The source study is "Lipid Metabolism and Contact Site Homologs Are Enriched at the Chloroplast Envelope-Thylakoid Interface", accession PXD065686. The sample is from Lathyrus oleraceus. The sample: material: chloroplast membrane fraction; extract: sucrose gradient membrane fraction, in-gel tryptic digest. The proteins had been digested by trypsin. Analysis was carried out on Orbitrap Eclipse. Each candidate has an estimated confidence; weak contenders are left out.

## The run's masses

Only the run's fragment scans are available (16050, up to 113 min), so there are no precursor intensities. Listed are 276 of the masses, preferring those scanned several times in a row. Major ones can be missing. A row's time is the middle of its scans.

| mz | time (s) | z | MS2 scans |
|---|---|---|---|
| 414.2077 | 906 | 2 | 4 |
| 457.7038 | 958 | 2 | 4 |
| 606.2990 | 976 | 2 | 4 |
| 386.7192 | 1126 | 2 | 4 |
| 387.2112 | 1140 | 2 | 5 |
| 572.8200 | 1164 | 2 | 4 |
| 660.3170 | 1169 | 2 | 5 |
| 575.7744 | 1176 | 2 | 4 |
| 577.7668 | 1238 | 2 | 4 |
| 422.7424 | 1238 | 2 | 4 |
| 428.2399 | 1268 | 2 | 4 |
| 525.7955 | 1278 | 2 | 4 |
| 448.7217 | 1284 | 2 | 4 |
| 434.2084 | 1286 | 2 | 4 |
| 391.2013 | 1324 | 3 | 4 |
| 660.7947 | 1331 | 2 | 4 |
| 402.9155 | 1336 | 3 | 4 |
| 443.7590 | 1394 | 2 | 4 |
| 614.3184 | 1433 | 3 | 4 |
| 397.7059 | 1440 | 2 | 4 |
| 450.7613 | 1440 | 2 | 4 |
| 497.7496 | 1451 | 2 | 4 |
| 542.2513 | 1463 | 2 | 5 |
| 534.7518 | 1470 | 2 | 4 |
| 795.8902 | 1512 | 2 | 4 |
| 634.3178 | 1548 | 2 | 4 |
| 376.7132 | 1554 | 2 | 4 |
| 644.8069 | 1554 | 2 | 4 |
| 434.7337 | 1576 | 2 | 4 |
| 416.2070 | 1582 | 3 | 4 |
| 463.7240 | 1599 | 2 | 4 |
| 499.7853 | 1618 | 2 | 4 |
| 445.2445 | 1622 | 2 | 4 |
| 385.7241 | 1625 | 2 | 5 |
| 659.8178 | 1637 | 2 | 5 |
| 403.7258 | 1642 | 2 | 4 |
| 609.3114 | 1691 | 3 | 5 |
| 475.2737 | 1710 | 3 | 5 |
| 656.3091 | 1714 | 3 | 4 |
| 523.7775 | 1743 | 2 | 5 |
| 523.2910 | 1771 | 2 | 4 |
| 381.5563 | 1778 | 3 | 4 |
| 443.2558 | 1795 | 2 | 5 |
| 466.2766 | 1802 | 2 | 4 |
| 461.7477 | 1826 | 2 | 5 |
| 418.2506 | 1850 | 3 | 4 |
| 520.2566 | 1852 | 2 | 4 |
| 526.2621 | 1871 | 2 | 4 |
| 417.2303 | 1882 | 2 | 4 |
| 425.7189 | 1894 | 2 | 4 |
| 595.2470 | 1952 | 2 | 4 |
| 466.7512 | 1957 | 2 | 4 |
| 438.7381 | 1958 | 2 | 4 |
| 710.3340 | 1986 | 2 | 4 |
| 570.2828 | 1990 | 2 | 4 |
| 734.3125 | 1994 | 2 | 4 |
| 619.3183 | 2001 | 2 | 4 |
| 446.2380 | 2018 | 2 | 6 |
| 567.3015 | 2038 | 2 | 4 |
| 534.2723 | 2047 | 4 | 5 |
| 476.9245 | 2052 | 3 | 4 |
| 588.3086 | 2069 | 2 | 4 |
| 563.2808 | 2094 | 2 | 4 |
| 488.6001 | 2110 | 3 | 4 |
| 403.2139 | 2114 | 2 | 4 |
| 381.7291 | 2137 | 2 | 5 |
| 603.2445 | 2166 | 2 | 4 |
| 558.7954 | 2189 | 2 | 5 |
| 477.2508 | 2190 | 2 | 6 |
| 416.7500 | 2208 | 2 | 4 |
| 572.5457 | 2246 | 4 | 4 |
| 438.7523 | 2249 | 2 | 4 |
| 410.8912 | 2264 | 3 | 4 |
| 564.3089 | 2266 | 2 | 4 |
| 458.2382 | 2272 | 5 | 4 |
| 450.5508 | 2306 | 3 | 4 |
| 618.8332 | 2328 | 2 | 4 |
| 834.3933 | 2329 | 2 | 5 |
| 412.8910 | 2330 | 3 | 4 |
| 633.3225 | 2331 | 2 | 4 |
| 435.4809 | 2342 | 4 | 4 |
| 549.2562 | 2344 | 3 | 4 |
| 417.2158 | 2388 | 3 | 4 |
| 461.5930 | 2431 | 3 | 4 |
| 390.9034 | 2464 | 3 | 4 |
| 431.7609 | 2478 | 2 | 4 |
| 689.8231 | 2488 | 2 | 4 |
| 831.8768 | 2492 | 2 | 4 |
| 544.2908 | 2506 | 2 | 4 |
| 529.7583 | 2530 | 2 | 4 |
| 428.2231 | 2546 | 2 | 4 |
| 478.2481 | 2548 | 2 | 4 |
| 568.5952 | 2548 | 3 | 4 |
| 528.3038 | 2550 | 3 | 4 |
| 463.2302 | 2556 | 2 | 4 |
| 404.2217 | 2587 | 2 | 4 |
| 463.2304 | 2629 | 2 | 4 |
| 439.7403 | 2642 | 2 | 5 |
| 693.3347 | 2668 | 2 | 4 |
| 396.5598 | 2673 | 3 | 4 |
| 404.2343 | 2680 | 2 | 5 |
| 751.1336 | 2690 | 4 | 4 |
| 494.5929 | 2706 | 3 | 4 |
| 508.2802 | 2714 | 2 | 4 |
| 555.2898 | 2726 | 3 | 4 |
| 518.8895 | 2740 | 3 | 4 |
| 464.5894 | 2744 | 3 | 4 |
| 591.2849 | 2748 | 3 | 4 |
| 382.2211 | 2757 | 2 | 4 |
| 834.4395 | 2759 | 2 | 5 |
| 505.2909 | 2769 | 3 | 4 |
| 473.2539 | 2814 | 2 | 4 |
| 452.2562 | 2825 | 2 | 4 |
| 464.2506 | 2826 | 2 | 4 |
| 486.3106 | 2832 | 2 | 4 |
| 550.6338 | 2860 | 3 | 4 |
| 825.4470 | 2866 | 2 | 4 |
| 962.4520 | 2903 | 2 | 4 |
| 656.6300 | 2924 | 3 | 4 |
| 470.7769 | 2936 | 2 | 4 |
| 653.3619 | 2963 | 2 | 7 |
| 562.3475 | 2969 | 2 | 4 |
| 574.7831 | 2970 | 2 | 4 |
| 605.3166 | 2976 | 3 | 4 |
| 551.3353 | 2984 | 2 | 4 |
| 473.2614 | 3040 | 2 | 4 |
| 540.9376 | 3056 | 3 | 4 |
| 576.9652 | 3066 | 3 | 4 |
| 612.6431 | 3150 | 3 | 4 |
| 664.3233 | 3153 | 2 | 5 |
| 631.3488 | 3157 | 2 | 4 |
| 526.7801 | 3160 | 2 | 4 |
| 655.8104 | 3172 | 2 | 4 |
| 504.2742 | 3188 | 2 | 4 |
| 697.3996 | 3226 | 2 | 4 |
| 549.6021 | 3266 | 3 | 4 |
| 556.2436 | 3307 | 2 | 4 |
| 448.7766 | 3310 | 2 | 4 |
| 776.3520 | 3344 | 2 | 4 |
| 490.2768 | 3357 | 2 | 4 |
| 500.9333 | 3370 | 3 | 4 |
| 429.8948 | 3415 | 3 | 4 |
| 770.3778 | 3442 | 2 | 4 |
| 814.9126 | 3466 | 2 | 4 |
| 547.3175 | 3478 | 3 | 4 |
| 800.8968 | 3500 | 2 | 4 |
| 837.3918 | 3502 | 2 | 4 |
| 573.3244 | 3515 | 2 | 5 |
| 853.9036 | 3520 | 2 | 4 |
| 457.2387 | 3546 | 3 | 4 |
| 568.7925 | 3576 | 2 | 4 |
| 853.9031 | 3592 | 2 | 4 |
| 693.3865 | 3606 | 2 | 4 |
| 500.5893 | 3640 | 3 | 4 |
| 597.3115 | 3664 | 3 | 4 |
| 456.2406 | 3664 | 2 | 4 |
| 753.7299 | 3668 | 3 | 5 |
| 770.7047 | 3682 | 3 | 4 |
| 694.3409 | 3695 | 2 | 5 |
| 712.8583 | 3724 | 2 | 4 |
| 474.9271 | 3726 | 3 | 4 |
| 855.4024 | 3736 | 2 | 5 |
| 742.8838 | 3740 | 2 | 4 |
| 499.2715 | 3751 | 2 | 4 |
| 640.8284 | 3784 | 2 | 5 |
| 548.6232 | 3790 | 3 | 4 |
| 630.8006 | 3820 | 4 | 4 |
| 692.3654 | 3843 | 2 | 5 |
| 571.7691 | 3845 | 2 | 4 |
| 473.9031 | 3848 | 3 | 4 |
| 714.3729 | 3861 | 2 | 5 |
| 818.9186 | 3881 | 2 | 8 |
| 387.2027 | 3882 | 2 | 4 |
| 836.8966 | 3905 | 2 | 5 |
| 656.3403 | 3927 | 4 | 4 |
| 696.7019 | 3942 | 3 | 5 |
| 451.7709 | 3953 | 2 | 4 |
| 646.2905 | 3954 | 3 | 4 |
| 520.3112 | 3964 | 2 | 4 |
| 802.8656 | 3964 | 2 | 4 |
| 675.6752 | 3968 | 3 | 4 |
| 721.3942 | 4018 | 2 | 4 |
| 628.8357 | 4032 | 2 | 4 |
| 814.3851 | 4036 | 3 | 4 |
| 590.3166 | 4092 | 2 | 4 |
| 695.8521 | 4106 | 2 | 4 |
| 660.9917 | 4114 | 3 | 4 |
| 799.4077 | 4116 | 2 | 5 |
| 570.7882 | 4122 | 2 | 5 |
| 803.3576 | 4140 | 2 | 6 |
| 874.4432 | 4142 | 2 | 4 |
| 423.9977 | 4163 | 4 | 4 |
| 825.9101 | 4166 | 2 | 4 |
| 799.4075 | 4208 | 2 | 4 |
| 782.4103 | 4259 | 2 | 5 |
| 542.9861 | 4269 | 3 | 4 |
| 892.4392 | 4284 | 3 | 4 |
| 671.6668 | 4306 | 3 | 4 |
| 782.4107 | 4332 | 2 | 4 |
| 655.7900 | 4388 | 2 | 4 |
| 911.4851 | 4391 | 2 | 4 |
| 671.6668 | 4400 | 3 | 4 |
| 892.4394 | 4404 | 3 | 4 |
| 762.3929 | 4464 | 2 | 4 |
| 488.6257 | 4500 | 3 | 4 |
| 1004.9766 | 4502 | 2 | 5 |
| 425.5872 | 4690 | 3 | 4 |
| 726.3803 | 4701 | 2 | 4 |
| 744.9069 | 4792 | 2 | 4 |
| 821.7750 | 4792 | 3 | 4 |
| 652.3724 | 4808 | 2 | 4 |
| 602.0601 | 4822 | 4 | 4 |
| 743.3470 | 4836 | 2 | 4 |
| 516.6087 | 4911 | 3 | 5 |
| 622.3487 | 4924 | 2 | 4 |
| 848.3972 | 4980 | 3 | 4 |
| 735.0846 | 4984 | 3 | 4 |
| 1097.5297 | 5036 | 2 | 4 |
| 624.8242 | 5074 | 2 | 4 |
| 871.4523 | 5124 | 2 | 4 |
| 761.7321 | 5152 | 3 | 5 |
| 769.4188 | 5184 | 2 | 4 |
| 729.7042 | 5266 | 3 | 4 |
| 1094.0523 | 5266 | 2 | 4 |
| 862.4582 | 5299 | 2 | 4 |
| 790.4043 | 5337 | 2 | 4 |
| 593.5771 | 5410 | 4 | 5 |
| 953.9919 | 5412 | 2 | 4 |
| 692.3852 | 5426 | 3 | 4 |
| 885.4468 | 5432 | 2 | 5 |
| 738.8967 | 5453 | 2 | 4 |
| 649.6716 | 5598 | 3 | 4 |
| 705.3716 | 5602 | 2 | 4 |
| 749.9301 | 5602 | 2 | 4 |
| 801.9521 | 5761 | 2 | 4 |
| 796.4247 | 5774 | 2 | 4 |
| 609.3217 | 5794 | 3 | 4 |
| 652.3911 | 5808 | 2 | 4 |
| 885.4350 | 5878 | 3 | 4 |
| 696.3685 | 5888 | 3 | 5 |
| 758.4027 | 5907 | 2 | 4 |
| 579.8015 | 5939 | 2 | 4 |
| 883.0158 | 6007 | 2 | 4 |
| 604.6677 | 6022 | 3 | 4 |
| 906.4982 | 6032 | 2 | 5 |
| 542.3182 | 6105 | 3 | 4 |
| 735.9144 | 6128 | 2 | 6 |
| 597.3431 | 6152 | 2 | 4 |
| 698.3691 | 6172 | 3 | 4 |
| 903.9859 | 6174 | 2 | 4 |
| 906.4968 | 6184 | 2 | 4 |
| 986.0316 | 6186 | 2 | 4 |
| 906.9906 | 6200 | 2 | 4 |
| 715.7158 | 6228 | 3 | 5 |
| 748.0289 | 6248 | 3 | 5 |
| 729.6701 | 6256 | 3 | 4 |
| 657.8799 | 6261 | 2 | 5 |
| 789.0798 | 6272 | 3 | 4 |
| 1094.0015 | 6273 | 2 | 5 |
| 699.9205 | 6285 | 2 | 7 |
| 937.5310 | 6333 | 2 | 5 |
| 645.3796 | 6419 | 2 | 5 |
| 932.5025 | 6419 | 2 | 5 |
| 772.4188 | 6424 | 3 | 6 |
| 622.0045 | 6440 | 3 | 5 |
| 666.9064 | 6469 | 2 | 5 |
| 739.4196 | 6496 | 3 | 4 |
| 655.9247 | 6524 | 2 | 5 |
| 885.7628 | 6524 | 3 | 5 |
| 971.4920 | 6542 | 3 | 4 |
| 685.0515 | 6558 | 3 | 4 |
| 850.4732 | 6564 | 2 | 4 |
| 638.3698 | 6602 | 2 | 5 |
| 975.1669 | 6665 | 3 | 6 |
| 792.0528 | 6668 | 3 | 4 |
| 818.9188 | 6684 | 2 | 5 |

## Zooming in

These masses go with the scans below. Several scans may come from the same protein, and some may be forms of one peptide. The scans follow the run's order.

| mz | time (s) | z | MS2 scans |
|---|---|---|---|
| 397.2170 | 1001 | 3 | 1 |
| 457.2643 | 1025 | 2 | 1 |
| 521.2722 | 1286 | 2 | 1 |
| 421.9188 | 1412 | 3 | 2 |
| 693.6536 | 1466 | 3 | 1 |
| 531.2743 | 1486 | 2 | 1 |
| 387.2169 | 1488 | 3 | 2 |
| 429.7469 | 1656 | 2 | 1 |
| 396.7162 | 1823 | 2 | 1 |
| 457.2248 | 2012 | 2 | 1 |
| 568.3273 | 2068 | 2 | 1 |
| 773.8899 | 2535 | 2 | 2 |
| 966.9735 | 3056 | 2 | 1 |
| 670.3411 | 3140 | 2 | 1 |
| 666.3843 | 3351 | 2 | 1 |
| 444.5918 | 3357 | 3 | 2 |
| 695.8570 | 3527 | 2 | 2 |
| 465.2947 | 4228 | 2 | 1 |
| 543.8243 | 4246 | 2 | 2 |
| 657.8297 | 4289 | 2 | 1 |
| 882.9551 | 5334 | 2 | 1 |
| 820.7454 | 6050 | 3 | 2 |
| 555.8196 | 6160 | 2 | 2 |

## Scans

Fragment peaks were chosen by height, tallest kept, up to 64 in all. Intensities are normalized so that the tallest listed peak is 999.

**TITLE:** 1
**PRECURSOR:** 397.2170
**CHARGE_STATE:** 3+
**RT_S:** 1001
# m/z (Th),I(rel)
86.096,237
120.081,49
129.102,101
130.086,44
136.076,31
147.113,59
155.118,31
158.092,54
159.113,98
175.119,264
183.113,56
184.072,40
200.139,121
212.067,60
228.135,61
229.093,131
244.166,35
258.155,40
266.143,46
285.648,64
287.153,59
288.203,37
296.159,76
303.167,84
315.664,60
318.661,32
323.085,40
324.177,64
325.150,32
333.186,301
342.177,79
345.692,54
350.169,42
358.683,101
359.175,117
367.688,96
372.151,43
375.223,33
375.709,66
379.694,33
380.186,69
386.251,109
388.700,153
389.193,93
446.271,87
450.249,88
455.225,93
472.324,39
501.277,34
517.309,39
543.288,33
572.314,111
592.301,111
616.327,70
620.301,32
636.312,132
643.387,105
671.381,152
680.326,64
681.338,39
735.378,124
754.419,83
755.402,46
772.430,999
Candidate: INNIVADM(ox)RK - secure, 99%
Fragment annotation:
- y1, 147.11
- y3, 450.25
- y5, 636.31
- y5++, 318.66
- y6, 735.38
- b2, 228.14
- b3, 342.18
- y1-H2O, 129.10
- y1-NH3, 130.09
- y3-CH4SO, 386.25
- y4-CH4SO, 501.28
- y5-CH4SO, 572.31
- y6-CH4SO, 671.38
- b3-NH3, 325.15
- a2, 200.14
- immonium L/I, 86.10

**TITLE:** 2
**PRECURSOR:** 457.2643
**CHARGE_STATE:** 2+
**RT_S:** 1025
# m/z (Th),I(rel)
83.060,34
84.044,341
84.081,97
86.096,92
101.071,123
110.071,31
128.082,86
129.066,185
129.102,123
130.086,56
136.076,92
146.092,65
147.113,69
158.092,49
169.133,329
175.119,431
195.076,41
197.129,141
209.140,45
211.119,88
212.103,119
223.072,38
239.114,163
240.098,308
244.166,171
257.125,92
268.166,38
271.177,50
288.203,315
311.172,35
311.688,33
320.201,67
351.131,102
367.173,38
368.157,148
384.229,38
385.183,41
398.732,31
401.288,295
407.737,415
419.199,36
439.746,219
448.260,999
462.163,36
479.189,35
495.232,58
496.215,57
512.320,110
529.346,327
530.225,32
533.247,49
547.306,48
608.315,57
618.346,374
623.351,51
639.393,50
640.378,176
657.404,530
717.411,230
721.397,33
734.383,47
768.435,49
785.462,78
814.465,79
Candidate: QQQQLLR - secure, 99%
Fragment annotation:
- y1, 175.12
- y2, 288.20
- y3, 401.29
- y4, 529.35
- y5, 657.40
- y6, 785.46
- b2, 257.13
- b3, 385.18
- y1-NH3, 158.09
- y2-NH3, 271.18
- y4-NH3, 512.32
- y5-NH3, 640.38
- y6-NH3, 768.44
- b2-H2O, 239.11
- b2-NH3, 240.10
- b3-H2O, 367.17
- b3-NH3, 368.16
- b4-H2O, 495.23
- b4-NH3, 496.22
- b5-H2O, 608.32
- b6-H2O, 721.40
- a1, 101.07
- p-H2O++, 448.26
- immonium Q-NH3, 84.04
- immonium L/I, 86.10

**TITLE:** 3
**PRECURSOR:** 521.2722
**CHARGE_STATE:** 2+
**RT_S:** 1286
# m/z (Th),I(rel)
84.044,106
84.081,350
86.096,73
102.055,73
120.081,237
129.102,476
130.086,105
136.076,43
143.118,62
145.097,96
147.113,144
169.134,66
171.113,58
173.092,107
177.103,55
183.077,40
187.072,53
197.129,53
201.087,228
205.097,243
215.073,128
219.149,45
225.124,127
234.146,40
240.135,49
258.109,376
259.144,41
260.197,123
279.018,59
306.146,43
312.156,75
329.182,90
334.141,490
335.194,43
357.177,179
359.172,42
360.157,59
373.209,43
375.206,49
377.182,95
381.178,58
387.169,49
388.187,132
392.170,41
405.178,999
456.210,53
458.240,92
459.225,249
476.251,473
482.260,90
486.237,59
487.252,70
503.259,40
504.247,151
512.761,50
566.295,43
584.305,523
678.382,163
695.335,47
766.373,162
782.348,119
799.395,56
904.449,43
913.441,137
Candidate: KFGYGNDLK - probable, 90%
Fragment annotation:
- y1, 147.11
- y2, 260.20
- y7, 766.37
- y8, 913.44
- b7, 782.35
- y1-H2O, 129.10
- y1-NH3, 130.09
- b2-NH3, 259.14
- p-NH3++, 512.76
- immonium K-NH3, 84.08
- immonium L/I, 86.10
- immonium F, 120.08
- immonium Y, 136.08

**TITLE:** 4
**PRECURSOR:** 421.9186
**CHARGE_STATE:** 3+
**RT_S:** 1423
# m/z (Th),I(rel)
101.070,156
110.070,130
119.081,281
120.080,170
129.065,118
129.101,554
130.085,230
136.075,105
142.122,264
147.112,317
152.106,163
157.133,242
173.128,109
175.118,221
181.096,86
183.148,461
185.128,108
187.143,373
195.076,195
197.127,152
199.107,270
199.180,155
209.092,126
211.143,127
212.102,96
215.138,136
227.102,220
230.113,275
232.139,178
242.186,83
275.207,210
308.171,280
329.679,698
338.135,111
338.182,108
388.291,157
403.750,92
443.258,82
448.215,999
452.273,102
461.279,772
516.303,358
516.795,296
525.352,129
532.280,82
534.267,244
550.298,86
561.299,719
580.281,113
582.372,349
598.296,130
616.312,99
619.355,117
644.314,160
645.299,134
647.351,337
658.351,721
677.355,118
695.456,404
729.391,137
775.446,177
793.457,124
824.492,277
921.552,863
Candidate: LTQPELGHLKK - secure, 99%
Fragment annotation:
- y1, 147.11
- y2, 275.21
- y3, 388.29
- y4, 525.35
- y5, 582.37
- y6, 695.46
- y7, 824.49
- y8, 921.55
- y8++, 461.28
- b2, 215.14
- y1-H2O, 129.10
- y1-NH3, 130.09
- y7-H2O++, 403.75
- y8-H2O++, 452.27
- y9-H2O++, 516.30
- y9-NH3++, 516.80
- b2-H2O, 197.13
- a2, 187.14
- internal LGH, 308.17
- internal PELGH, 534.27
- internal PELGHL, 647.35
- immonium Q, 101.07
- immonium H, 110.07

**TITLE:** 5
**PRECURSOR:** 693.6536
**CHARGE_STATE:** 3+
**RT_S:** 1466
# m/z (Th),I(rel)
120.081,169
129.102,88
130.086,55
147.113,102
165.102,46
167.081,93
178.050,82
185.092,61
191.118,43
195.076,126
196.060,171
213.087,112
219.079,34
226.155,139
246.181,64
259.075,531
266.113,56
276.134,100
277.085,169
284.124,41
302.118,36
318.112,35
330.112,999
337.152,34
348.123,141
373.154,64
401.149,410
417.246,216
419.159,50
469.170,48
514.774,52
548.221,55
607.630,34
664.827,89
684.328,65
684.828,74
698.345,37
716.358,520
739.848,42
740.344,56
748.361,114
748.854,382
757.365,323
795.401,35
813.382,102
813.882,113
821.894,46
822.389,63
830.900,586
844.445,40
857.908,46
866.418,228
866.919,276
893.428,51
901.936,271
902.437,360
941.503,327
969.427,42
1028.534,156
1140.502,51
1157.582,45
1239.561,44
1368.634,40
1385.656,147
Candidate: EM(ox)AAFQGGNESPKPSDGNVK - secure, 99%
Fragment annotation:
- y1, 147.11
- y2, 246.18
- y4, 417.25
- y7, 716.36
- y8, 844.45
- y9, 941.50
- y10, 1028.53
- y10++, 514.77
- y11, 1157.58
- y13++, 664.83
- y14, 1385.66
- y15++, 757.37
- y16++, 830.90
- y17++, 866.42
- y18++, 901.94
- b2, 277.09
- b3, 348.12
- b4, 419.16
- y1-H2O, 129.10
- y1-NH3, 130.09
- y7-H2O, 698.35
- y14-NH3, 1368.63
- y14-H2O++, 684.33
- y14-NH3++, 684.83
- y15-H2O++, 748.36
- y15-NH3++, 748.85
- y16-H2O++, 821.89
- y16-NH3++, 822.39
- y17-NH3++, 857.91
- y18-NH3++, 893.43
- b2-CH4SO, 213.09
- b2-H2O, 259.08
- b3-CH4SO, 284.12
- b3-H2O, 330.11
- b4-H2O, 401.15
- b5-H2O, 548.22
- internal SP-H2O, 167.08
- internal SP, 185.09
- internal M(ox)A, 219.08
- internal PK, 226.16
- internal FQ, 276.13
- immonium F, 120.08
- y17++ isotope, 866.92
- y18++ isotope, 902.44

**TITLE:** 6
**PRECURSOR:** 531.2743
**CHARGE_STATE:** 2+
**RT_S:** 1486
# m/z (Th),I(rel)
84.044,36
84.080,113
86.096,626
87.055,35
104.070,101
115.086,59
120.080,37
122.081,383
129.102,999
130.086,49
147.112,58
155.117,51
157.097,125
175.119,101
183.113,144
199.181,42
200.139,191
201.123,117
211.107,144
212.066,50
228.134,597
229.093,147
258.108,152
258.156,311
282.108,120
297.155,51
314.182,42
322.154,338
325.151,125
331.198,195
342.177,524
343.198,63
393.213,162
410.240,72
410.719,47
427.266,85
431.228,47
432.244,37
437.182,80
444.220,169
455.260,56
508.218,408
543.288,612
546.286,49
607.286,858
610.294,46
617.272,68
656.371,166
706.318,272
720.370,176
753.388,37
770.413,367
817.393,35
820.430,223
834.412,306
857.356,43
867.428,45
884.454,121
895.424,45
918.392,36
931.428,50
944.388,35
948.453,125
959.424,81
Relative to scan 1, this peptide measures about 128.10 Da lighter. The peaks in common include that scan's b2 and b3. Shifted by that mass: scan 1's y3 to 322.15 (y2 here), y5 to 508.22 (y4 here), y6 to 607.29 (y5 here).
Candidate: INNIVADM(ox)R - secure, 99%
Fragment annotation:
- y1, 175.12
- y2, 322.15
- y3, 437.18
- y4, 508.22
- y5, 607.29
- y6, 720.37
- y7, 834.41
- y8, 948.45
- b2, 228.13
- b3, 342.18
- b4, 455.26
- y2-CH4SO, 258.16
- y4-CH4SO, 444.22
- y5-CH4SO, 543.29
- y6-CH4SO, 656.37
- y7-CH4SO, 770.41
- y7-NH3, 817.39
- y8-CH4SO, 884.45
- y8-NH3, 931.43
- b2-NH3, 211.11
- b3-NH3, 325.15
- a2, 200.14
- a3, 314.18
- a4, 427.27
- internal NN, 229.09
- immonium L/I, 86.10
- immonium N, 87.06

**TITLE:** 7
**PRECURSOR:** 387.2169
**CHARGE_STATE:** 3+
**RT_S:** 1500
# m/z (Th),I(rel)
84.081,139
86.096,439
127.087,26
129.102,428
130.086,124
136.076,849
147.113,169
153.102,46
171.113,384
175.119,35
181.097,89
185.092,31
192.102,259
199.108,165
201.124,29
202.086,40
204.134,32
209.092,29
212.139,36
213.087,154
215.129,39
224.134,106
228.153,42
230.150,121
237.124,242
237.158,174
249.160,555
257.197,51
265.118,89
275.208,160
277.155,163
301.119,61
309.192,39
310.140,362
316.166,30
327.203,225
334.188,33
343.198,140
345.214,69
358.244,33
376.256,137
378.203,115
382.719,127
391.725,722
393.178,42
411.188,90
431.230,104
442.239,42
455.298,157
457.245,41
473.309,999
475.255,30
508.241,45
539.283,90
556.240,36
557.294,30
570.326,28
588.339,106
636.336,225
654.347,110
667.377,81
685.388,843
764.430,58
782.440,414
Candidate: IYTPPDPTKK - secure, 99%
Fragment annotation:
- y1, 147.11
- y2, 275.21
- y3, 376.26
- y4, 473.31
- y4++, 237.16
- y5, 588.34
- y6, 685.39
- y6++, 343.20
- y7, 782.44
- y7++, 391.73
- b2, 277.16
- b3, 378.20
- b4, 475.26
- y1-H2O, 129.10
- y1-NH3, 130.09
- y2-H2O, 257.20
- y3-H2O, 358.24
- y4-H2O, 455.30
- y4-H2O++, 228.15
- y5-H2O, 570.33
- y6-H2O, 667.38
- y7-H2O, 764.43
- y7-H2O++, 382.72
- b4-H2O, 457.25
- a2, 249.16
- internal TP-CO, 171.11
- internal TP-H2O, 181.10
- internal PD-CO, 185.09
- internal TP, 199.11
- internal TK-H2O, 212.14
- internal PD, 213.09
- internal TK, 230.15
- internal YT-CO, 237.12
- internal YT, 265.12
- internal PTK-H2O, 309.19
- internal PPD, 310.14
- internal PTK, 327.20
- internal TPPD, 411.19
- internal PPDPT, 508.24
- internal PDPTK, 539.28
- internal PPDPTK, 636.34
- immonium K-NH3, 84.08
- immonium L/I, 86.10
- immonium Y, 136.08

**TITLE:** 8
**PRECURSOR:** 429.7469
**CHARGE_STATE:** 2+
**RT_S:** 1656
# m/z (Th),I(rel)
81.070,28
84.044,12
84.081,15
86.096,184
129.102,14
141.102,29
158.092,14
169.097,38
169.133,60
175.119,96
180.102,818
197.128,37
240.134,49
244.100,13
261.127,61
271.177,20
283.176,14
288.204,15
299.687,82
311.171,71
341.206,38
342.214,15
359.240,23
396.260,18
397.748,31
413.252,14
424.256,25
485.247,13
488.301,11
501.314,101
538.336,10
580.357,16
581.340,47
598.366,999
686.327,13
Candidate: LM(ox)PAAALR - secure, 99%
Fragment annotation:
- y1, 175.12
- y2, 288.20
- y3, 359.24
- y5, 501.31
- y6, 598.37
- y6++, 299.69
- b2, 261.13
- y1-NH3, 158.09
- y2-NH3, 271.18
- y3-NH3, 342.21
- y4-NH3, 413.25
- y6-NH3, 581.34
- b2-CH4SO, 197.13
- p-CH4SO++, 397.75
- internal PA-CO, 141.10
- internal PA, 169.10
- internal PAA, 240.13
- internal PAAA, 311.17
- internal PAAAL, 424.26
- immonium L/I, 86.10

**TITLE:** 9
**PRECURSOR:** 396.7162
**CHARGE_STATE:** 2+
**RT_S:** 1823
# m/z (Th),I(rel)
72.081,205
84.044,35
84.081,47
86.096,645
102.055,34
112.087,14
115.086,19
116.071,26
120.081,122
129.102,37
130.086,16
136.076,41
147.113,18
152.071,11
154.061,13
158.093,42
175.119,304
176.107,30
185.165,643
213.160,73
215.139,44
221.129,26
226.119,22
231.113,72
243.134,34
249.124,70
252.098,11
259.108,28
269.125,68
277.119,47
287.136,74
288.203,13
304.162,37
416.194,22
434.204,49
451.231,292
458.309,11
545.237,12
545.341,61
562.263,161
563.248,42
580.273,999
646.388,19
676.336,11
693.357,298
Candidate: no confident match

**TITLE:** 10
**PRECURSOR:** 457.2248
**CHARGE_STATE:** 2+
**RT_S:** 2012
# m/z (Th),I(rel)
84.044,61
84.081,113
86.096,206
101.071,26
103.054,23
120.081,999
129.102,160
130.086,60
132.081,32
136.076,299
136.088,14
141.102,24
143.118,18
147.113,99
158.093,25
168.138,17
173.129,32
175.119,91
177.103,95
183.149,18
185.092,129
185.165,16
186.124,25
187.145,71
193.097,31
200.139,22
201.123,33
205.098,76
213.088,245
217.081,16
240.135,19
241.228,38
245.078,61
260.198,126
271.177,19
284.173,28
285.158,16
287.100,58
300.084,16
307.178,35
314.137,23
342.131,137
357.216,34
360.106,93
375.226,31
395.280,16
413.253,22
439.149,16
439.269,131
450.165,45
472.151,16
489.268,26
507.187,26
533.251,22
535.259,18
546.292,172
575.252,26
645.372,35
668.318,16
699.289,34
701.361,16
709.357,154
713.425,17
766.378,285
Relative to scan 3, this peptide measures about 128.09 Da lighter. Recurring here: scan 3's y1, y2 and y7.
Candidate: FGYGNDLK - secure, 99%
Fragment annotation:
- y1, 147.11
- y2, 260.20
- y3, 375.23
- y4, 489.27
- y5, 546.29
- y6, 709.36
- y7, 766.38
- b2, 205.10
- y1-H2O, 129.10
- y1-NH3, 130.09
- y3-H2O, 357.22
- a2, 177.10
- internal GND, 287.10
- internal YGND, 450.17
- immonium K-NH3, 84.08
- immonium L/I, 86.10
- immonium F, 120.08
- immonium Y, 136.08

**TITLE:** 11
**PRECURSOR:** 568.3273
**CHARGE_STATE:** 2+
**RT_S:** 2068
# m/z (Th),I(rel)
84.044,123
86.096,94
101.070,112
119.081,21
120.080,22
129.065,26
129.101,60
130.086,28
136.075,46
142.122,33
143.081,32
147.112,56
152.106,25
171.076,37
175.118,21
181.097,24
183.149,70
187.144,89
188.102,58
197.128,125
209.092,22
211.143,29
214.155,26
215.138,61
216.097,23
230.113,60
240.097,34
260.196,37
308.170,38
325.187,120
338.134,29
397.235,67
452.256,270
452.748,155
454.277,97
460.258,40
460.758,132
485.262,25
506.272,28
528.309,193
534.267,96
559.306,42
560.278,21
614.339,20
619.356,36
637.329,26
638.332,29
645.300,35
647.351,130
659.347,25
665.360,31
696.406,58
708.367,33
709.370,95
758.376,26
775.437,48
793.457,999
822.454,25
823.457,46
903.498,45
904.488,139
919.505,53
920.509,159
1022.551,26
Compared with scan 4, this peptide measures about 128.09 Da lighter. The peaks in common include scan 4's b2 and y1. Shifted by that mass, divided by the ion's charge: scan 4's y3 to 260.20 (y2 here), y5 to 454.28 (y4 here), y7 to 696.41 (y6 here), y8 to 793.46 (y7 here), y8++ to 397.24 (y7++ here).
Candidate: LTQPELGHLK - secure, 99%
Fragment annotation:
- y1, 147.11
- y2, 260.20
- y4, 454.28
- y6, 696.41
- y7, 793.46
- y7++, 397.24
- y9, 1022.55
- b2, 215.14
- y1-H2O, 129.10
- y1-NH3, 130.09
- y7-H2O, 775.44
- y8-H2O, 903.50
- y8-NH3, 904.49
- y8-H2O++, 452.26
- y8-NH3++, 452.75
- b2-H2O, 197.13
- b3-H2O, 325.19
- b6-NH3, 665.36
- a2, 187.14
- internal TQ, 230.11
- internal LGH, 308.17
- internal PELGH, 534.27
- internal PELGHL, 647.35
- immonium E-H2O, 84.04
- immonium L/I, 86.10
- immonium Q, 101.07

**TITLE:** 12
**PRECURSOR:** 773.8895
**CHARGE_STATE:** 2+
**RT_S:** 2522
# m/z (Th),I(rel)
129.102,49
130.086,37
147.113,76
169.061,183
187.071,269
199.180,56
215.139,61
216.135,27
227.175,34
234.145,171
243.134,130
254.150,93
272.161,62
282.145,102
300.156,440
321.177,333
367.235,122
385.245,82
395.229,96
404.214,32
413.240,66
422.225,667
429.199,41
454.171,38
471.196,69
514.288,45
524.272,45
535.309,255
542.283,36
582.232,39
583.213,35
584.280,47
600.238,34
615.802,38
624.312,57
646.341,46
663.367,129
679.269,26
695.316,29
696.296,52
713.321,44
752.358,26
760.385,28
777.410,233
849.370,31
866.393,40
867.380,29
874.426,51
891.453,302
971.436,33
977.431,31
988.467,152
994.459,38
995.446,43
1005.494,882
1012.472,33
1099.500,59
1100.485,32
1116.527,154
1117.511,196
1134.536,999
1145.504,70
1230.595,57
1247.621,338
Candidate: EGLLENNNQITSSK - secure, 99%
Fragment annotation:
- y1, 147.11
- y2, 234.15
- y3, 321.18
- y4, 422.23
- y5, 535.31
- y6, 663.37
- y7, 777.41
- y8, 891.45
- y9, 1005.49
- y10, 1134.54
- y11, 1247.62
- y11++, 624.31
- b2, 187.07
- b3, 300.16
- b4, 413.24
- b5, 542.28
- b9, 1012.47
- y1-H2O, 129.10
- y1-NH3, 130.09
- y2-H2O, 216.14
- y4-H2O, 404.21
- y6-NH3, 646.34
- y7-NH3, 760.39
- y8-NH3, 874.43
- y9-NH3, 988.47
- y10-H2O, 1116.53
- y10-NH3, 1117.51
- y11-NH3, 1230.60
- y11-NH3++, 615.80
- b2-H2O, 169.06
- b3-H2O, 282.15
- b4-H2O, 395.23
- b5-H2O, 524.27
- b7-H2O, 752.36
- b8-H2O, 866.39
- b8-NH3, 867.38
- b9-H2O, 994.46
- b9-NH3, 995.45
- a3, 272.16
- a4, 385.25
- a5, 514.29
- internal LL-CO, 199.18
- internal IT, 215.14
- internal LL, 227.18
- internal LE, 243.13
- internal NNNQ, 471.20

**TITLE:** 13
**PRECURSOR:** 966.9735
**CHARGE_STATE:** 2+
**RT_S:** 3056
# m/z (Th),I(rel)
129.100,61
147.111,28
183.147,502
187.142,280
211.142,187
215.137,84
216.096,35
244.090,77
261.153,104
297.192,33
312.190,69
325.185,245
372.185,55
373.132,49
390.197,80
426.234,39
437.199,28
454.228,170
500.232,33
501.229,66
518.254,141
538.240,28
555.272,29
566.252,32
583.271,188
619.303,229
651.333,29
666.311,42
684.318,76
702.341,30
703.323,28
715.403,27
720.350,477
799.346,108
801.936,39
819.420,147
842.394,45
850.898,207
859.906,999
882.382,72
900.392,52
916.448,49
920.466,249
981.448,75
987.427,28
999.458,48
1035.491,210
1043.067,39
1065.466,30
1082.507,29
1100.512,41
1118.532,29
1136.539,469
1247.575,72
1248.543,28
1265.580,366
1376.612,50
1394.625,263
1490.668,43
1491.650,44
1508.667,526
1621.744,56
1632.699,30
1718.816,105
Candidate: TLPINEETDTVTTQENK - secure, 99%
Fragment annotation:
- y1, 147.11
- y2, 261.15
- y3, 390.20
- y4, 518.25
- y5, 619.30
- y6, 720.35
- y7, 819.42
- y8, 920.47
- y9, 1035.49
- y10, 1136.54
- y11, 1265.58
- y12, 1394.63
- y13, 1508.67
- y14, 1621.74
- y15, 1718.82
- y15++, 859.91
- y16++, 916.45
- b2, 215.14
- b3, 312.19
- y1-H2O, 129.10
- y3-H2O, 372.19
- y4-NH3, 501.23
- y6-H2O, 702.34
- y6-NH3, 703.32
- y10-H2O, 1118.53
- y11-H2O, 1247.58
- y11-NH3, 1248.54
- y12-H2O, 1376.61
- y13-H2O, 1490.67
- y13-NH3, 1491.65
- y15-H2O++, 850.90
- b6-NH3, 651.33
- a2, 187.14
- internal LP-CO, 183.15
- internal LP, 211.14
- internal NE-CO, 216.10
- internal NE, 244.09
- internal PIN, 325.19
- internal NEE, 373.13
- internal PINE, 454.23
- internal PINEE, 583.27
- internal PINEET, 684.32

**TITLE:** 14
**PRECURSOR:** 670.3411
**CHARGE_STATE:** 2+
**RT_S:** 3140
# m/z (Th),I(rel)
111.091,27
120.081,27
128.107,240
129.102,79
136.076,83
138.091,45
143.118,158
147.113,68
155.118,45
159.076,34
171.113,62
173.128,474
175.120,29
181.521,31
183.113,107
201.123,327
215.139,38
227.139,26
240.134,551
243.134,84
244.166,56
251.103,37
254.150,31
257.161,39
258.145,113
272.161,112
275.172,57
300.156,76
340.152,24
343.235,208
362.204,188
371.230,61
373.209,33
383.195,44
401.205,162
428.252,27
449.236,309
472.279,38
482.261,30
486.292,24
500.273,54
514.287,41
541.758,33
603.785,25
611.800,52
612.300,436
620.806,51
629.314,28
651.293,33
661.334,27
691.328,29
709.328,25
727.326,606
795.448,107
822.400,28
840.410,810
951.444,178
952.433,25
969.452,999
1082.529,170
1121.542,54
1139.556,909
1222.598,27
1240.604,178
Candidate: VTGLELDYSSQK - secure, 99%
Fragment annotation:
- y1, 147.11
- y2, 275.17
- y3, 362.20
- y4, 449.24
- y5, 612.30
- y6, 727.33
- y7, 840.41
- y8, 969.45
- y9, 1082.53
- y10, 1139.56
- y11, 1240.60
- y11++, 620.81
- b2, 201.12
- b3, 258.15
- b4, 371.23
- b5, 500.27
- y1-H2O, 129.10
- y2-H2O, 257.16
- y7-H2O, 822.40
- y8-H2O, 951.44
- y8-NH3, 952.43
- y10-H2O, 1121.54
- y11-H2O, 1222.60
- y11-H2O++, 611.80
- b2-H2O, 183.11
- b3-H2O, 240.13
- b5-H2O, 482.26
- a2, 173.13
- a4, 343.24
- a5, 472.28
- p-H2O++, 661.33
- internal GL-CO, 143.12
- internal TG, 159.08
- internal GL, 171.11
- internal LE-CO, 215.14
- internal LE, 243.13
- internal YS, 251.10
- internal TGL-H2O, 254.15
- internal TGL, 272.16
- internal GLE, 300.16
- internal TGLE, 401.21
- immonium Y, 136.08

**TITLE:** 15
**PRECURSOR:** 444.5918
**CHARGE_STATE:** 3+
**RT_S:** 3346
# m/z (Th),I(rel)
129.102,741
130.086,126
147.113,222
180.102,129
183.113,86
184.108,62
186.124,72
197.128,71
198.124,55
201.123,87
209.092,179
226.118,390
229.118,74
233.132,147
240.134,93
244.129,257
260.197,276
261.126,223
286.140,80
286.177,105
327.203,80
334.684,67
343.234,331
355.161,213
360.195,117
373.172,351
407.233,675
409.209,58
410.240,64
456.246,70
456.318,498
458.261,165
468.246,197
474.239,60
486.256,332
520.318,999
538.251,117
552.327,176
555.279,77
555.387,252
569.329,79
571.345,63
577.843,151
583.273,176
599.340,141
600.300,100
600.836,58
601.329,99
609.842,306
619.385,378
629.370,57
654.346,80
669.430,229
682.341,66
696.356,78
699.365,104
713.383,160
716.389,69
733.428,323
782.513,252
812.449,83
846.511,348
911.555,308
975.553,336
Candidate: IDKELNVIM(ox)IK - secure, 99%
Fragment annotation:
- y1, 147.11
- y2, 260.20
- y3, 407.23
- y4, 520.32
- y5, 619.39
- y6, 733.43
- y7, 846.51
- y8, 975.55
- y9++, 552.33
- y10++, 609.84
- b2, 229.12
- b4, 486.26
- b5, 599.34
- b6, 713.38
- b7, 812.45
- y1-H2O, 129.10
- y1-NH3, 130.09
- y3-CH4SO, 343.23
- y4-CH4SO, 456.32
- y5-CH4SO, 555.39
- y6-CH4SO, 669.43
- y7-CH4SO, 782.51
- y8-CH4SO, 911.56
- y10-CH4SO++, 577.84
- y10-H2O++, 600.84
- y10-NH3++, 601.33
- b4-H2O, 468.25
- b6-NH3, 696.36
- a2, 201.12
- a4, 458.26
- a5, 571.35
- internal IM(ox)-CO, 233.13
- internal DK, 244.13
- internal IM(ox), 261.13
- internal LNV, 327.20
- internal DKE-H2O, 355.16
- internal VIM(ox), 360.20
- internal DKE, 373.17
- internal ELNV, 456.25
- internal NVIM(ox), 474.24

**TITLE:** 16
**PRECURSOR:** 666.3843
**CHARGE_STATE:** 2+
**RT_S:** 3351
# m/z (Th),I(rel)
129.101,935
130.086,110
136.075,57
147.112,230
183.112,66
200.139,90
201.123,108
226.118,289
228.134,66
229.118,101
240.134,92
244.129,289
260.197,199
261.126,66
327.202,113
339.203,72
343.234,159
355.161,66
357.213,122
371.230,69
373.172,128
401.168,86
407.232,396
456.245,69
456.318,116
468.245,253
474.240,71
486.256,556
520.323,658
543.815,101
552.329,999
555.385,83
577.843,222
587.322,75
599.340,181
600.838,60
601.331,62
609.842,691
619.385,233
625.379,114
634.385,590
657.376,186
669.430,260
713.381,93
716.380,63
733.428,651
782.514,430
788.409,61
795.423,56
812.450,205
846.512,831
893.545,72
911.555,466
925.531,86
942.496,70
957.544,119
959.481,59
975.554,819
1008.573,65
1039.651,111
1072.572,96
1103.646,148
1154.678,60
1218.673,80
The same neutral mass as scan 15, in a different charge state and at about the same time. The peaks in common include that scan's y2, y3, y5, y6, y7, y8, y9++ and y10++.
Candidate: IDKELNVIM(ox)IK - secure, 99%
Fragment annotation:
- y1, 147.11
- y2, 260.20
- y3, 407.23
- y5, 619.39
- y6, 733.43
- y7, 846.51
- y8, 975.55
- y9, 1103.65
- y9++, 552.33
- y10, 1218.67
- y10++, 609.84
- b2, 229.12
- b3, 357.21
- b4, 486.26
- b5, 599.34
- b6, 713.38
- b7, 812.45
- b8, 925.53
- b9, 1072.57
- y1-H2O, 129.10
- y1-NH3, 130.09
- y3-CH4SO, 343.23
- y4-CH4SO, 456.32
- y5-CH4SO, 555.39
- y6-CH4SO, 669.43
- y7-CH4SO, 782.51
- y8-CH4SO, 911.56
- y8-H2O, 957.54
- y9-CH4SO, 1039.65
- y9-NH3++, 543.82
- y10-CH4SO, 1154.68
- y10-CH4SO++, 577.84
- y10-H2O++, 600.84
- y10-NH3++, 601.33
- b3-H2O, 339.20
- b4-H2O, 468.25
- b7-NH3, 795.42
- b9-CH4SO, 1008.57
- a2, 201.12
- p-CH4SO++, 634.39
- p-H2O++, 657.38
- internal LN-CO, 200.14
- internal LN, 228.13
- internal DK, 244.13
- internal IM(ox), 261.13
- internal LNV, 327.20
- internal DKE-H2O, 355.16
- internal KEL, 371.23
- internal DKE, 373.17
- internal ELNV, 456.25
- internal NVIM(ox), 474.24

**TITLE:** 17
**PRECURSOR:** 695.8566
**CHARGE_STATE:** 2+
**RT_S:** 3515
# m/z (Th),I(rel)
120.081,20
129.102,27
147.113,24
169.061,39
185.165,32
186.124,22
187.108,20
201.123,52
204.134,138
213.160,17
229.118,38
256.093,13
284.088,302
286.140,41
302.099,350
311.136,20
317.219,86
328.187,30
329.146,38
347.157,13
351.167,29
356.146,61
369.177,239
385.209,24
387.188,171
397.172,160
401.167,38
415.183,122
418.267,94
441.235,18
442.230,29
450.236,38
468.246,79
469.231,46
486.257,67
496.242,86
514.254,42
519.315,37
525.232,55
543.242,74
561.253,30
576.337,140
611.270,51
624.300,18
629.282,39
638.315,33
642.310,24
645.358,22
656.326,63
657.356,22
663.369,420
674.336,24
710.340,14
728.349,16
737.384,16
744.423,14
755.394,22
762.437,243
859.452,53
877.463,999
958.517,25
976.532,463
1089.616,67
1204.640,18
Candidate: EGDLVDVSGTTIGK - secure, 99%
Fragment annotation:
- y1, 147.11
- y2, 204.13
- y3, 317.22
- y4, 418.27
- y5, 519.32
- y6, 576.34
- y7, 663.37
- y8, 762.44
- y9, 877.46
- y10, 976.53
- y11, 1089.62
- y12, 1204.64
- b3, 302.10
- b4, 415.18
- b5, 514.25
- b6, 629.28
- b7, 728.35
- y1-H2O, 129.10
- y2-H2O, 186.12
- y2-NH3, 187.11
- y7-H2O, 645.36
- y8-H2O, 744.42
- y9-H2O, 859.45
- y10-H2O, 958.52
- b2-H2O, 169.06
- b3-H2O, 284.09
- b4-H2O, 397.17
- b5-H2O, 496.24
- b6-H2O, 611.27
- b7-H2O, 710.34
- a4, 387.19
- a5, 486.26
- internal LV-CO, 185.17
- internal DL-CO, 201.12
- internal LV, 213.16
- internal DL, 229.12
- internal GDL, 286.14
- internal DLV, 328.19
- internal SGTT, 347.16
- internal GDLV, 385.21

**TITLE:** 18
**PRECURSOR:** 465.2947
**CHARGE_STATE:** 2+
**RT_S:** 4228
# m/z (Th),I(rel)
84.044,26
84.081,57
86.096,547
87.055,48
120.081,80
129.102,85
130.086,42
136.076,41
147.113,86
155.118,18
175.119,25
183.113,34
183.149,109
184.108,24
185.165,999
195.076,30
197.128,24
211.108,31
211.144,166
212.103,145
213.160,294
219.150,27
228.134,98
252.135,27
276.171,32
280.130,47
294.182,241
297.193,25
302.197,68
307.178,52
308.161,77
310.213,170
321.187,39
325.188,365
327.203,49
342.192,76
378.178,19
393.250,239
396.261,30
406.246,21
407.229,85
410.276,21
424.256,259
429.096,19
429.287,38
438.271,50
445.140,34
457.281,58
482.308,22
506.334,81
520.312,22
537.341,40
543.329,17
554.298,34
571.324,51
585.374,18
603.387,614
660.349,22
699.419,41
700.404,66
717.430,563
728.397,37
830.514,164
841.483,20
Candidate: VLNPLVFK - secure, 99%
Fragment annotation:
- y1, 147.11
- y2, 294.18
- y3, 393.25
- y4, 506.33
- y5, 603.39
- y5++, 302.20
- y6, 717.43
- y7, 830.51
- b2, 213.16
- b3, 327.20
- b4, 424.26
- b5, 537.34
- y1-H2O, 129.10
- y1-NH3, 130.09
- y2-H2O, 276.17
- y6-NH3, 700.40
- b4-H2O, 406.25
- b4-NH3, 407.23
- b5-NH3, 520.31
- a2, 185.17
- a4, 396.26
- internal PL-CO, 183.15
- internal NP-CO, 184.11
- internal PL, 211.14
- internal NP, 212.10
- internal LN, 228.13
- internal PLV, 310.21
- internal LNP, 325.19
- internal LNPL, 438.27
- internal PLVF, 457.28
- immonium K-NH3, 84.08
- immonium L/I, 86.10
- immonium N, 87.06
- immonium F, 120.08

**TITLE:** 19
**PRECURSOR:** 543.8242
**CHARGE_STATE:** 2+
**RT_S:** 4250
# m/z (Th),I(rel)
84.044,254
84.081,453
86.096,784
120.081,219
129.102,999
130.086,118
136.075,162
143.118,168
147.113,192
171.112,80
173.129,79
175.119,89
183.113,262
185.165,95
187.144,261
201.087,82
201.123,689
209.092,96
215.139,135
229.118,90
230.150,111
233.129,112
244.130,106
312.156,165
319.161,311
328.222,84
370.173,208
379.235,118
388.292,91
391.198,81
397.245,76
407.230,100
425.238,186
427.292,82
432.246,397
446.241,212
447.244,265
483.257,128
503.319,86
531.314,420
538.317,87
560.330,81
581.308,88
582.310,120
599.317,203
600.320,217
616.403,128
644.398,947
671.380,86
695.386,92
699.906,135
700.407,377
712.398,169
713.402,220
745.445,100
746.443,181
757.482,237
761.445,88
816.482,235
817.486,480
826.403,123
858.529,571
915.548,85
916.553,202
Candidate: EVTILVIGDK - secure, 99%
Fragment annotation:
- y1, 147.11
- y3, 319.16
- y4, 432.25
- y5, 531.31
- y6, 644.40
- y7, 757.48
- y8, 858.53
- b2, 229.12
- y1-H2O, 129.10
- y1-NH3, 130.09
- y2-H2O, 244.13
- b3-H2O, 312.16
- b4-H2O, 425.24
- a2, 201.12
- internal TIL, 328.22
- internal VTIL, 427.29
- immonium E-H2O, 84.04
- immonium K-NH3, 84.08
- immonium L/I, 86.10
Likely interfering peptide: KTPGSQIVAELDKLK (3+), giving b2 230.15, y3 388.29, y4 503.32, b6 599.32, y5 616.40, b7 712.40, y6 745.45, y7 816.48, y8 915.55

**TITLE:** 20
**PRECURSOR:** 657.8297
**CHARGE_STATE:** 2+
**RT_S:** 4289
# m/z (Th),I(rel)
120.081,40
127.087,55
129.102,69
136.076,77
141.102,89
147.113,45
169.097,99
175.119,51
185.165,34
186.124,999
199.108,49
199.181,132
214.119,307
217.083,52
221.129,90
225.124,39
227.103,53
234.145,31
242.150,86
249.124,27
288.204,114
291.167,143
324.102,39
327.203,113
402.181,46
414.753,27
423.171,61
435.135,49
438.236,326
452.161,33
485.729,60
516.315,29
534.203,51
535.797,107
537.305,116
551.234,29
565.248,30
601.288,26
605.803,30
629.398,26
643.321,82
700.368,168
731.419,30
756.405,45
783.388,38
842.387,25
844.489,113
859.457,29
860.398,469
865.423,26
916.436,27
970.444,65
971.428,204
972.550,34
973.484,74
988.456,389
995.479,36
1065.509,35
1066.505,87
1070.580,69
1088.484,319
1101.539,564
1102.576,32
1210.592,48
Candidate: NVLQC(cam)YVFGSK - secure, 99%
Fragment annotation:
- y1, 147.11
- y2, 234.15
- y3, 291.17
- y4, 438.24
- y5, 537.31
- y6, 700.37
- y7, 860.40
- y8, 988.46
- y9, 1101.54
- b2, 214.12
- b3, 327.20
- y1-H2O, 129.10
- y7-H2O, 842.39
- y8-H2O, 970.44
- y8-NH3, 971.43
- y8-H2O++, 485.73
- a2, 186.12
- internal LQ, 242.15
- internal C(cam)Y, 324.10
- internal LQC(cam), 402.18
- internal C(cam)YV, 423.17
- internal QC(cam)Y, 452.16
- internal LQC(cam)Y, 565.25
- immonium F, 120.08
- immonium Y, 136.08

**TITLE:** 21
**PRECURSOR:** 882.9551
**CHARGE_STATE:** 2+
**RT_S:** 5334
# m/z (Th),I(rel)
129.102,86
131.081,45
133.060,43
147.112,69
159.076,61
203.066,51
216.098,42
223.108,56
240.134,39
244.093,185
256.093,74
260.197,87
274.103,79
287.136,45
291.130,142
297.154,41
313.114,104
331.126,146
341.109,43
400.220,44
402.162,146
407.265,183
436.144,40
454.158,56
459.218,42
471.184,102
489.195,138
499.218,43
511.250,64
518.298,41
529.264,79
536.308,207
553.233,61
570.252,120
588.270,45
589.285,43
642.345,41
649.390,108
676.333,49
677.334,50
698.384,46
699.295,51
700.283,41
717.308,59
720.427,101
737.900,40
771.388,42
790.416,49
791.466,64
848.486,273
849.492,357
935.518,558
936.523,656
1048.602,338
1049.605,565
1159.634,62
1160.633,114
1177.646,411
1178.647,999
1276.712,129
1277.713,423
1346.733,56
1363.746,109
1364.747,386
Candidate: ASDQSVELSGAAIEFLK - secure, 99%
Fragment annotation:
- y1, 147.11
- y2, 260.20
- y3, 407.27
- y4, 536.31
- y5, 649.39
- y6, 720.43
- y7, 791.47
- y8, 848.49
- y9, 935.52
- y10, 1048.60
- y11, 1177.65
- y12, 1276.71
- y13, 1363.75
- b2, 159.08
- b3, 274.10
- b4, 402.16
- b5, 489.20
- b7, 717.31
- y1-H2O, 129.10
- y4-H2O, 518.30
- y11-H2O, 1159.63
- b3-H2O, 256.09
- b5-H2O, 471.18
- b6-H2O, 570.25
- b7-H2O, 699.30
- b7-NH3, 700.28
- a2, 131.08
- internal SD, 203.07
- internal QS, 216.10
- internal DQ, 244.09
- internal SGAA, 287.14
- internal SDQ-H2O, 313.11
- internal SDQ, 331.13
- y9 isotope, 936.52

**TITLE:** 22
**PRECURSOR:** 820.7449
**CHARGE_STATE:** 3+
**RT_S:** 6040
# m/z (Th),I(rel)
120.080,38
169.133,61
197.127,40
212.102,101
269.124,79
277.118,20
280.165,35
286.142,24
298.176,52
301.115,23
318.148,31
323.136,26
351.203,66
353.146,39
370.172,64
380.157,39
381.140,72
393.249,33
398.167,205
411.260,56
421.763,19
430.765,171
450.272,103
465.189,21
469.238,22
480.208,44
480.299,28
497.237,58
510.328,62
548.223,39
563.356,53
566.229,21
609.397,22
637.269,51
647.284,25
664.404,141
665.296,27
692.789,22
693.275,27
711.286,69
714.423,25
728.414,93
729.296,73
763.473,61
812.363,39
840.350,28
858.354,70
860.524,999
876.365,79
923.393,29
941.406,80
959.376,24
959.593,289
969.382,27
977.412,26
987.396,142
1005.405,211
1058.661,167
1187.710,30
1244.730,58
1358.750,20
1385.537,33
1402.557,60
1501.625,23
Candidate: LGM(ox)M(ox)TYFEPNGEVVPVTIVGFK - secure, 99%
Fragment annotation:
- y3, 351.20
- y4, 450.27
- y5, 563.36
- y6, 664.40
- y7, 763.47
- y8, 860.52
- y8++, 430.77
- y9, 959.59
- y9++, 480.30
- y10, 1058.66
- y11, 1187.71
- y12, 1244.73
- y14++, 728.41
- b3, 318.15
- b4, 465.19
- b5, 566.23
- b6, 729.30
- b7, 876.37
- b8, 1005.41
- b12, 1402.56
- b13, 1501.63
- y8-H2O++, 421.76
- b5-H2O, 548.22
- b6-CH4SO, 665.30
- b6-H2O, 711.29
- b7-CH4SO, 812.36
- b7-H2O, 858.35
- b8-CH4SO, 941.41
- b8-H2O, 987.40
- b12-NH3, 1385.54
- a8, 977.41
- internal VP-CO, 169.13
- internal VP, 197.13
- internal PN, 212.10
- internal PNG, 269.12
- internal FE, 277.12
- internal PVT-H2O, 280.17
- internal GEV, 286.14
- internal PVT, 298.18
- internal NGE, 301.12
- internal EPNG, 398.17
- internal PVTI, 411.26
- internal PNGEV, 497.24
- internal PVTIV, 510.33
- immonium F, 120.08

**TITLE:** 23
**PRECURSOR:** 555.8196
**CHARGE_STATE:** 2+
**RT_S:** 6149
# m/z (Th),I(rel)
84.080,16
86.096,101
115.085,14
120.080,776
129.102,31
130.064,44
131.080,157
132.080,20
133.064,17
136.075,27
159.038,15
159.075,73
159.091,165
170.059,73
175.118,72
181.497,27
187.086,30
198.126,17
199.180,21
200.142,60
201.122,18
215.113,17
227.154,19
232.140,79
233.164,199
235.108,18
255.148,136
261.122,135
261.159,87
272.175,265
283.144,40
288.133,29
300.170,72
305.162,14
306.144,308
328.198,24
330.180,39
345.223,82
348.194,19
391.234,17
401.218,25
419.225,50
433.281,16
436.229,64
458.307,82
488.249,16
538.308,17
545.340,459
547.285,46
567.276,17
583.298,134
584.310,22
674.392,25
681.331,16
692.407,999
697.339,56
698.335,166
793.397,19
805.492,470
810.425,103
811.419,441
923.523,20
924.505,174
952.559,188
Candidate: SAFLFSLLGR - secure, 99%
Fragment annotation:
- y1, 175.12
- y2, 232.14
- y3, 345.22
- y4, 458.31
- y5, 545.34
- y6, 692.41
- y7, 805.49
- y8, 952.56
- b2, 159.08
- b3, 306.14
- b4, 419.23
- y2-NH3, 215.11
- y3-NH3, 328.20
- y6-H2O, 674.39
- b3-H2O, 288.13
- b4-H2O, 401.22
- a2, 131.08
- a4, 391.23
- internal SL, 201.12
- internal FL-CO, 233.16
- internal FS, 235.11
- internal FL, 261.16
- immonium L/I, 86.10
- immonium F, 120.08
Likely interfering peptide: WLLNFGGFR (2+), giving b2 300.17, y4 436.23, y5 583.30, y6 697.34, y7 810.43

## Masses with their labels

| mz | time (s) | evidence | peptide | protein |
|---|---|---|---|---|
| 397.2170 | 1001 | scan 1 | INNIVADM(ox)RK | Mechanosensitive ion channel protein 2, chloroplastic-like (A0A9D4YHN9) |
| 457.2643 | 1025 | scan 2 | QQQQLLR | Mitochondrial Rho GTPase (A0A9D4W4X0) |
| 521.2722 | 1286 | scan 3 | KFGYGNDLK | Mitochondrial Rho GTPase (A0A9D4W4X0) |
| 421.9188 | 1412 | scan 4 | LTQPELGHLKK | Large ribosomal subunit protein uL3c (A0A9D4WIS6) |
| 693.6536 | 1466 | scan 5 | EM(ox)AAFQGGNESPKPSDGNVK | Mechanosensitive ion channel protein 2, chloroplastic-like (A0A9D4YHN9) |
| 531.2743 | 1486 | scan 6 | INNIVADM(ox)R | Mechanosensitive ion channel protein 2, chloroplastic-like (A0A9D4YHN9) |
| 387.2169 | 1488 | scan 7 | IYTPPDPTKK | 30S ribosomal protein S31, chloroplastic (A0A9D4VYL0) |
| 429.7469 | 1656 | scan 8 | LM(ox)PAAALR | Mitochondrial Rho GTPase (A0A9D4W4X0) |
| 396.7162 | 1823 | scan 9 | unknown | - |
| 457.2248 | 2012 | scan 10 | FGYGNDLK | Mitochondrial Rho GTPase (A0A9D4W4X0) |
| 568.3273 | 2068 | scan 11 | LTQPELGHLK | Large ribosomal subunit protein uL3c (A0A9D4WIS6) |
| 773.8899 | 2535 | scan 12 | EGLLENNNQITSSK | Protein RETICULATA-RELATED 3 (A0A9D4XWY1) |
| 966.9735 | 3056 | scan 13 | TLPINEETDTVTTQENK | Mechanosensitive ion channel protein 2, chloroplastic-like (A0A9D4YHN9) |
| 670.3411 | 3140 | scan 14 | VTGLELDYSSQK | Mechanosensitive ion channel protein 2, chloroplastic-like (A0A9D4YHN9) |
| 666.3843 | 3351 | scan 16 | IDKELNVIM(ox)IK | Large ribosomal subunit protein uL3c (A0A9D4WIS6) |
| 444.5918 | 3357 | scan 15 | IDKELNVIM(ox)IK | Large ribosomal subunit protein uL3c (A0A9D4WIS6) |
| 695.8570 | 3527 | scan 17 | EGDLVDVSGTTIGK | Large ribosomal subunit protein uL3c (A0A9D4WIS6) |
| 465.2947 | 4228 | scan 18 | VLNPLVFK | Protein RETICULATA-RELATED 3 (A0A9D4XWY1) |
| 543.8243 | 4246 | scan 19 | EVTILVIGDK | Mitochondrial Rho GTPase (A0A9D4W4X0) |
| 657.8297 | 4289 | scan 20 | NVLQC(cam)YVFGSK | Mitochondrial Rho GTPase (A0A9D4W4X0) |
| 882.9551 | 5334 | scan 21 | ASDQSVELSGAAIEFLK | Mitochondrial Rho GTPase (A0A9D4W4X0) |
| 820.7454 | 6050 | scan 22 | LGM(ox)M(ox)TYFEPNGEVVPVTIVGFK | Large ribosomal subunit protein uL3c (A0A9D4WIS6) |
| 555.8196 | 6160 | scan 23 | SAFLFSLLGR | Mitochondrial Rho GTPase (A0A9D4W4X0) |

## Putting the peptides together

- Scans 1, 5, 6, 13 and 14: 5 peptides of Mechanosensitive ion channel protein 2, chloroplastic-like (KIW84_022986, A0A9D4YHN9). These scans cover residues 376-385, 595-606 and 678-714 of its 714 residues.
- Scans 2, 3, 8, 10, 19, 20, 21 and 23: 8 peptides of Mitochondrial Rho GTPase (KIW84_061693, A0A9D4W4X0). These scans cover residues 13-22, 283-291, 303-319, 398-405, 422-432, 437-446 and 606-612 of its 640 residues.
- Scans 4, 11, 15, 16, 17 and 22: 5 peptides of Large ribosomal subunit protein uL3c (KIW84_050024, A0A9D4WIS6). These scans cover residues 69-90, 121-131, 165-178 and 241-251 of its 277 residues.
- Scans 12 and 18: 2 peptides of Protein RETICULATA-RELATED 3 (KIW84_033874, A0A9D4XWY1). These scans cover residues 272-279 and 329-342 of its 342 residues.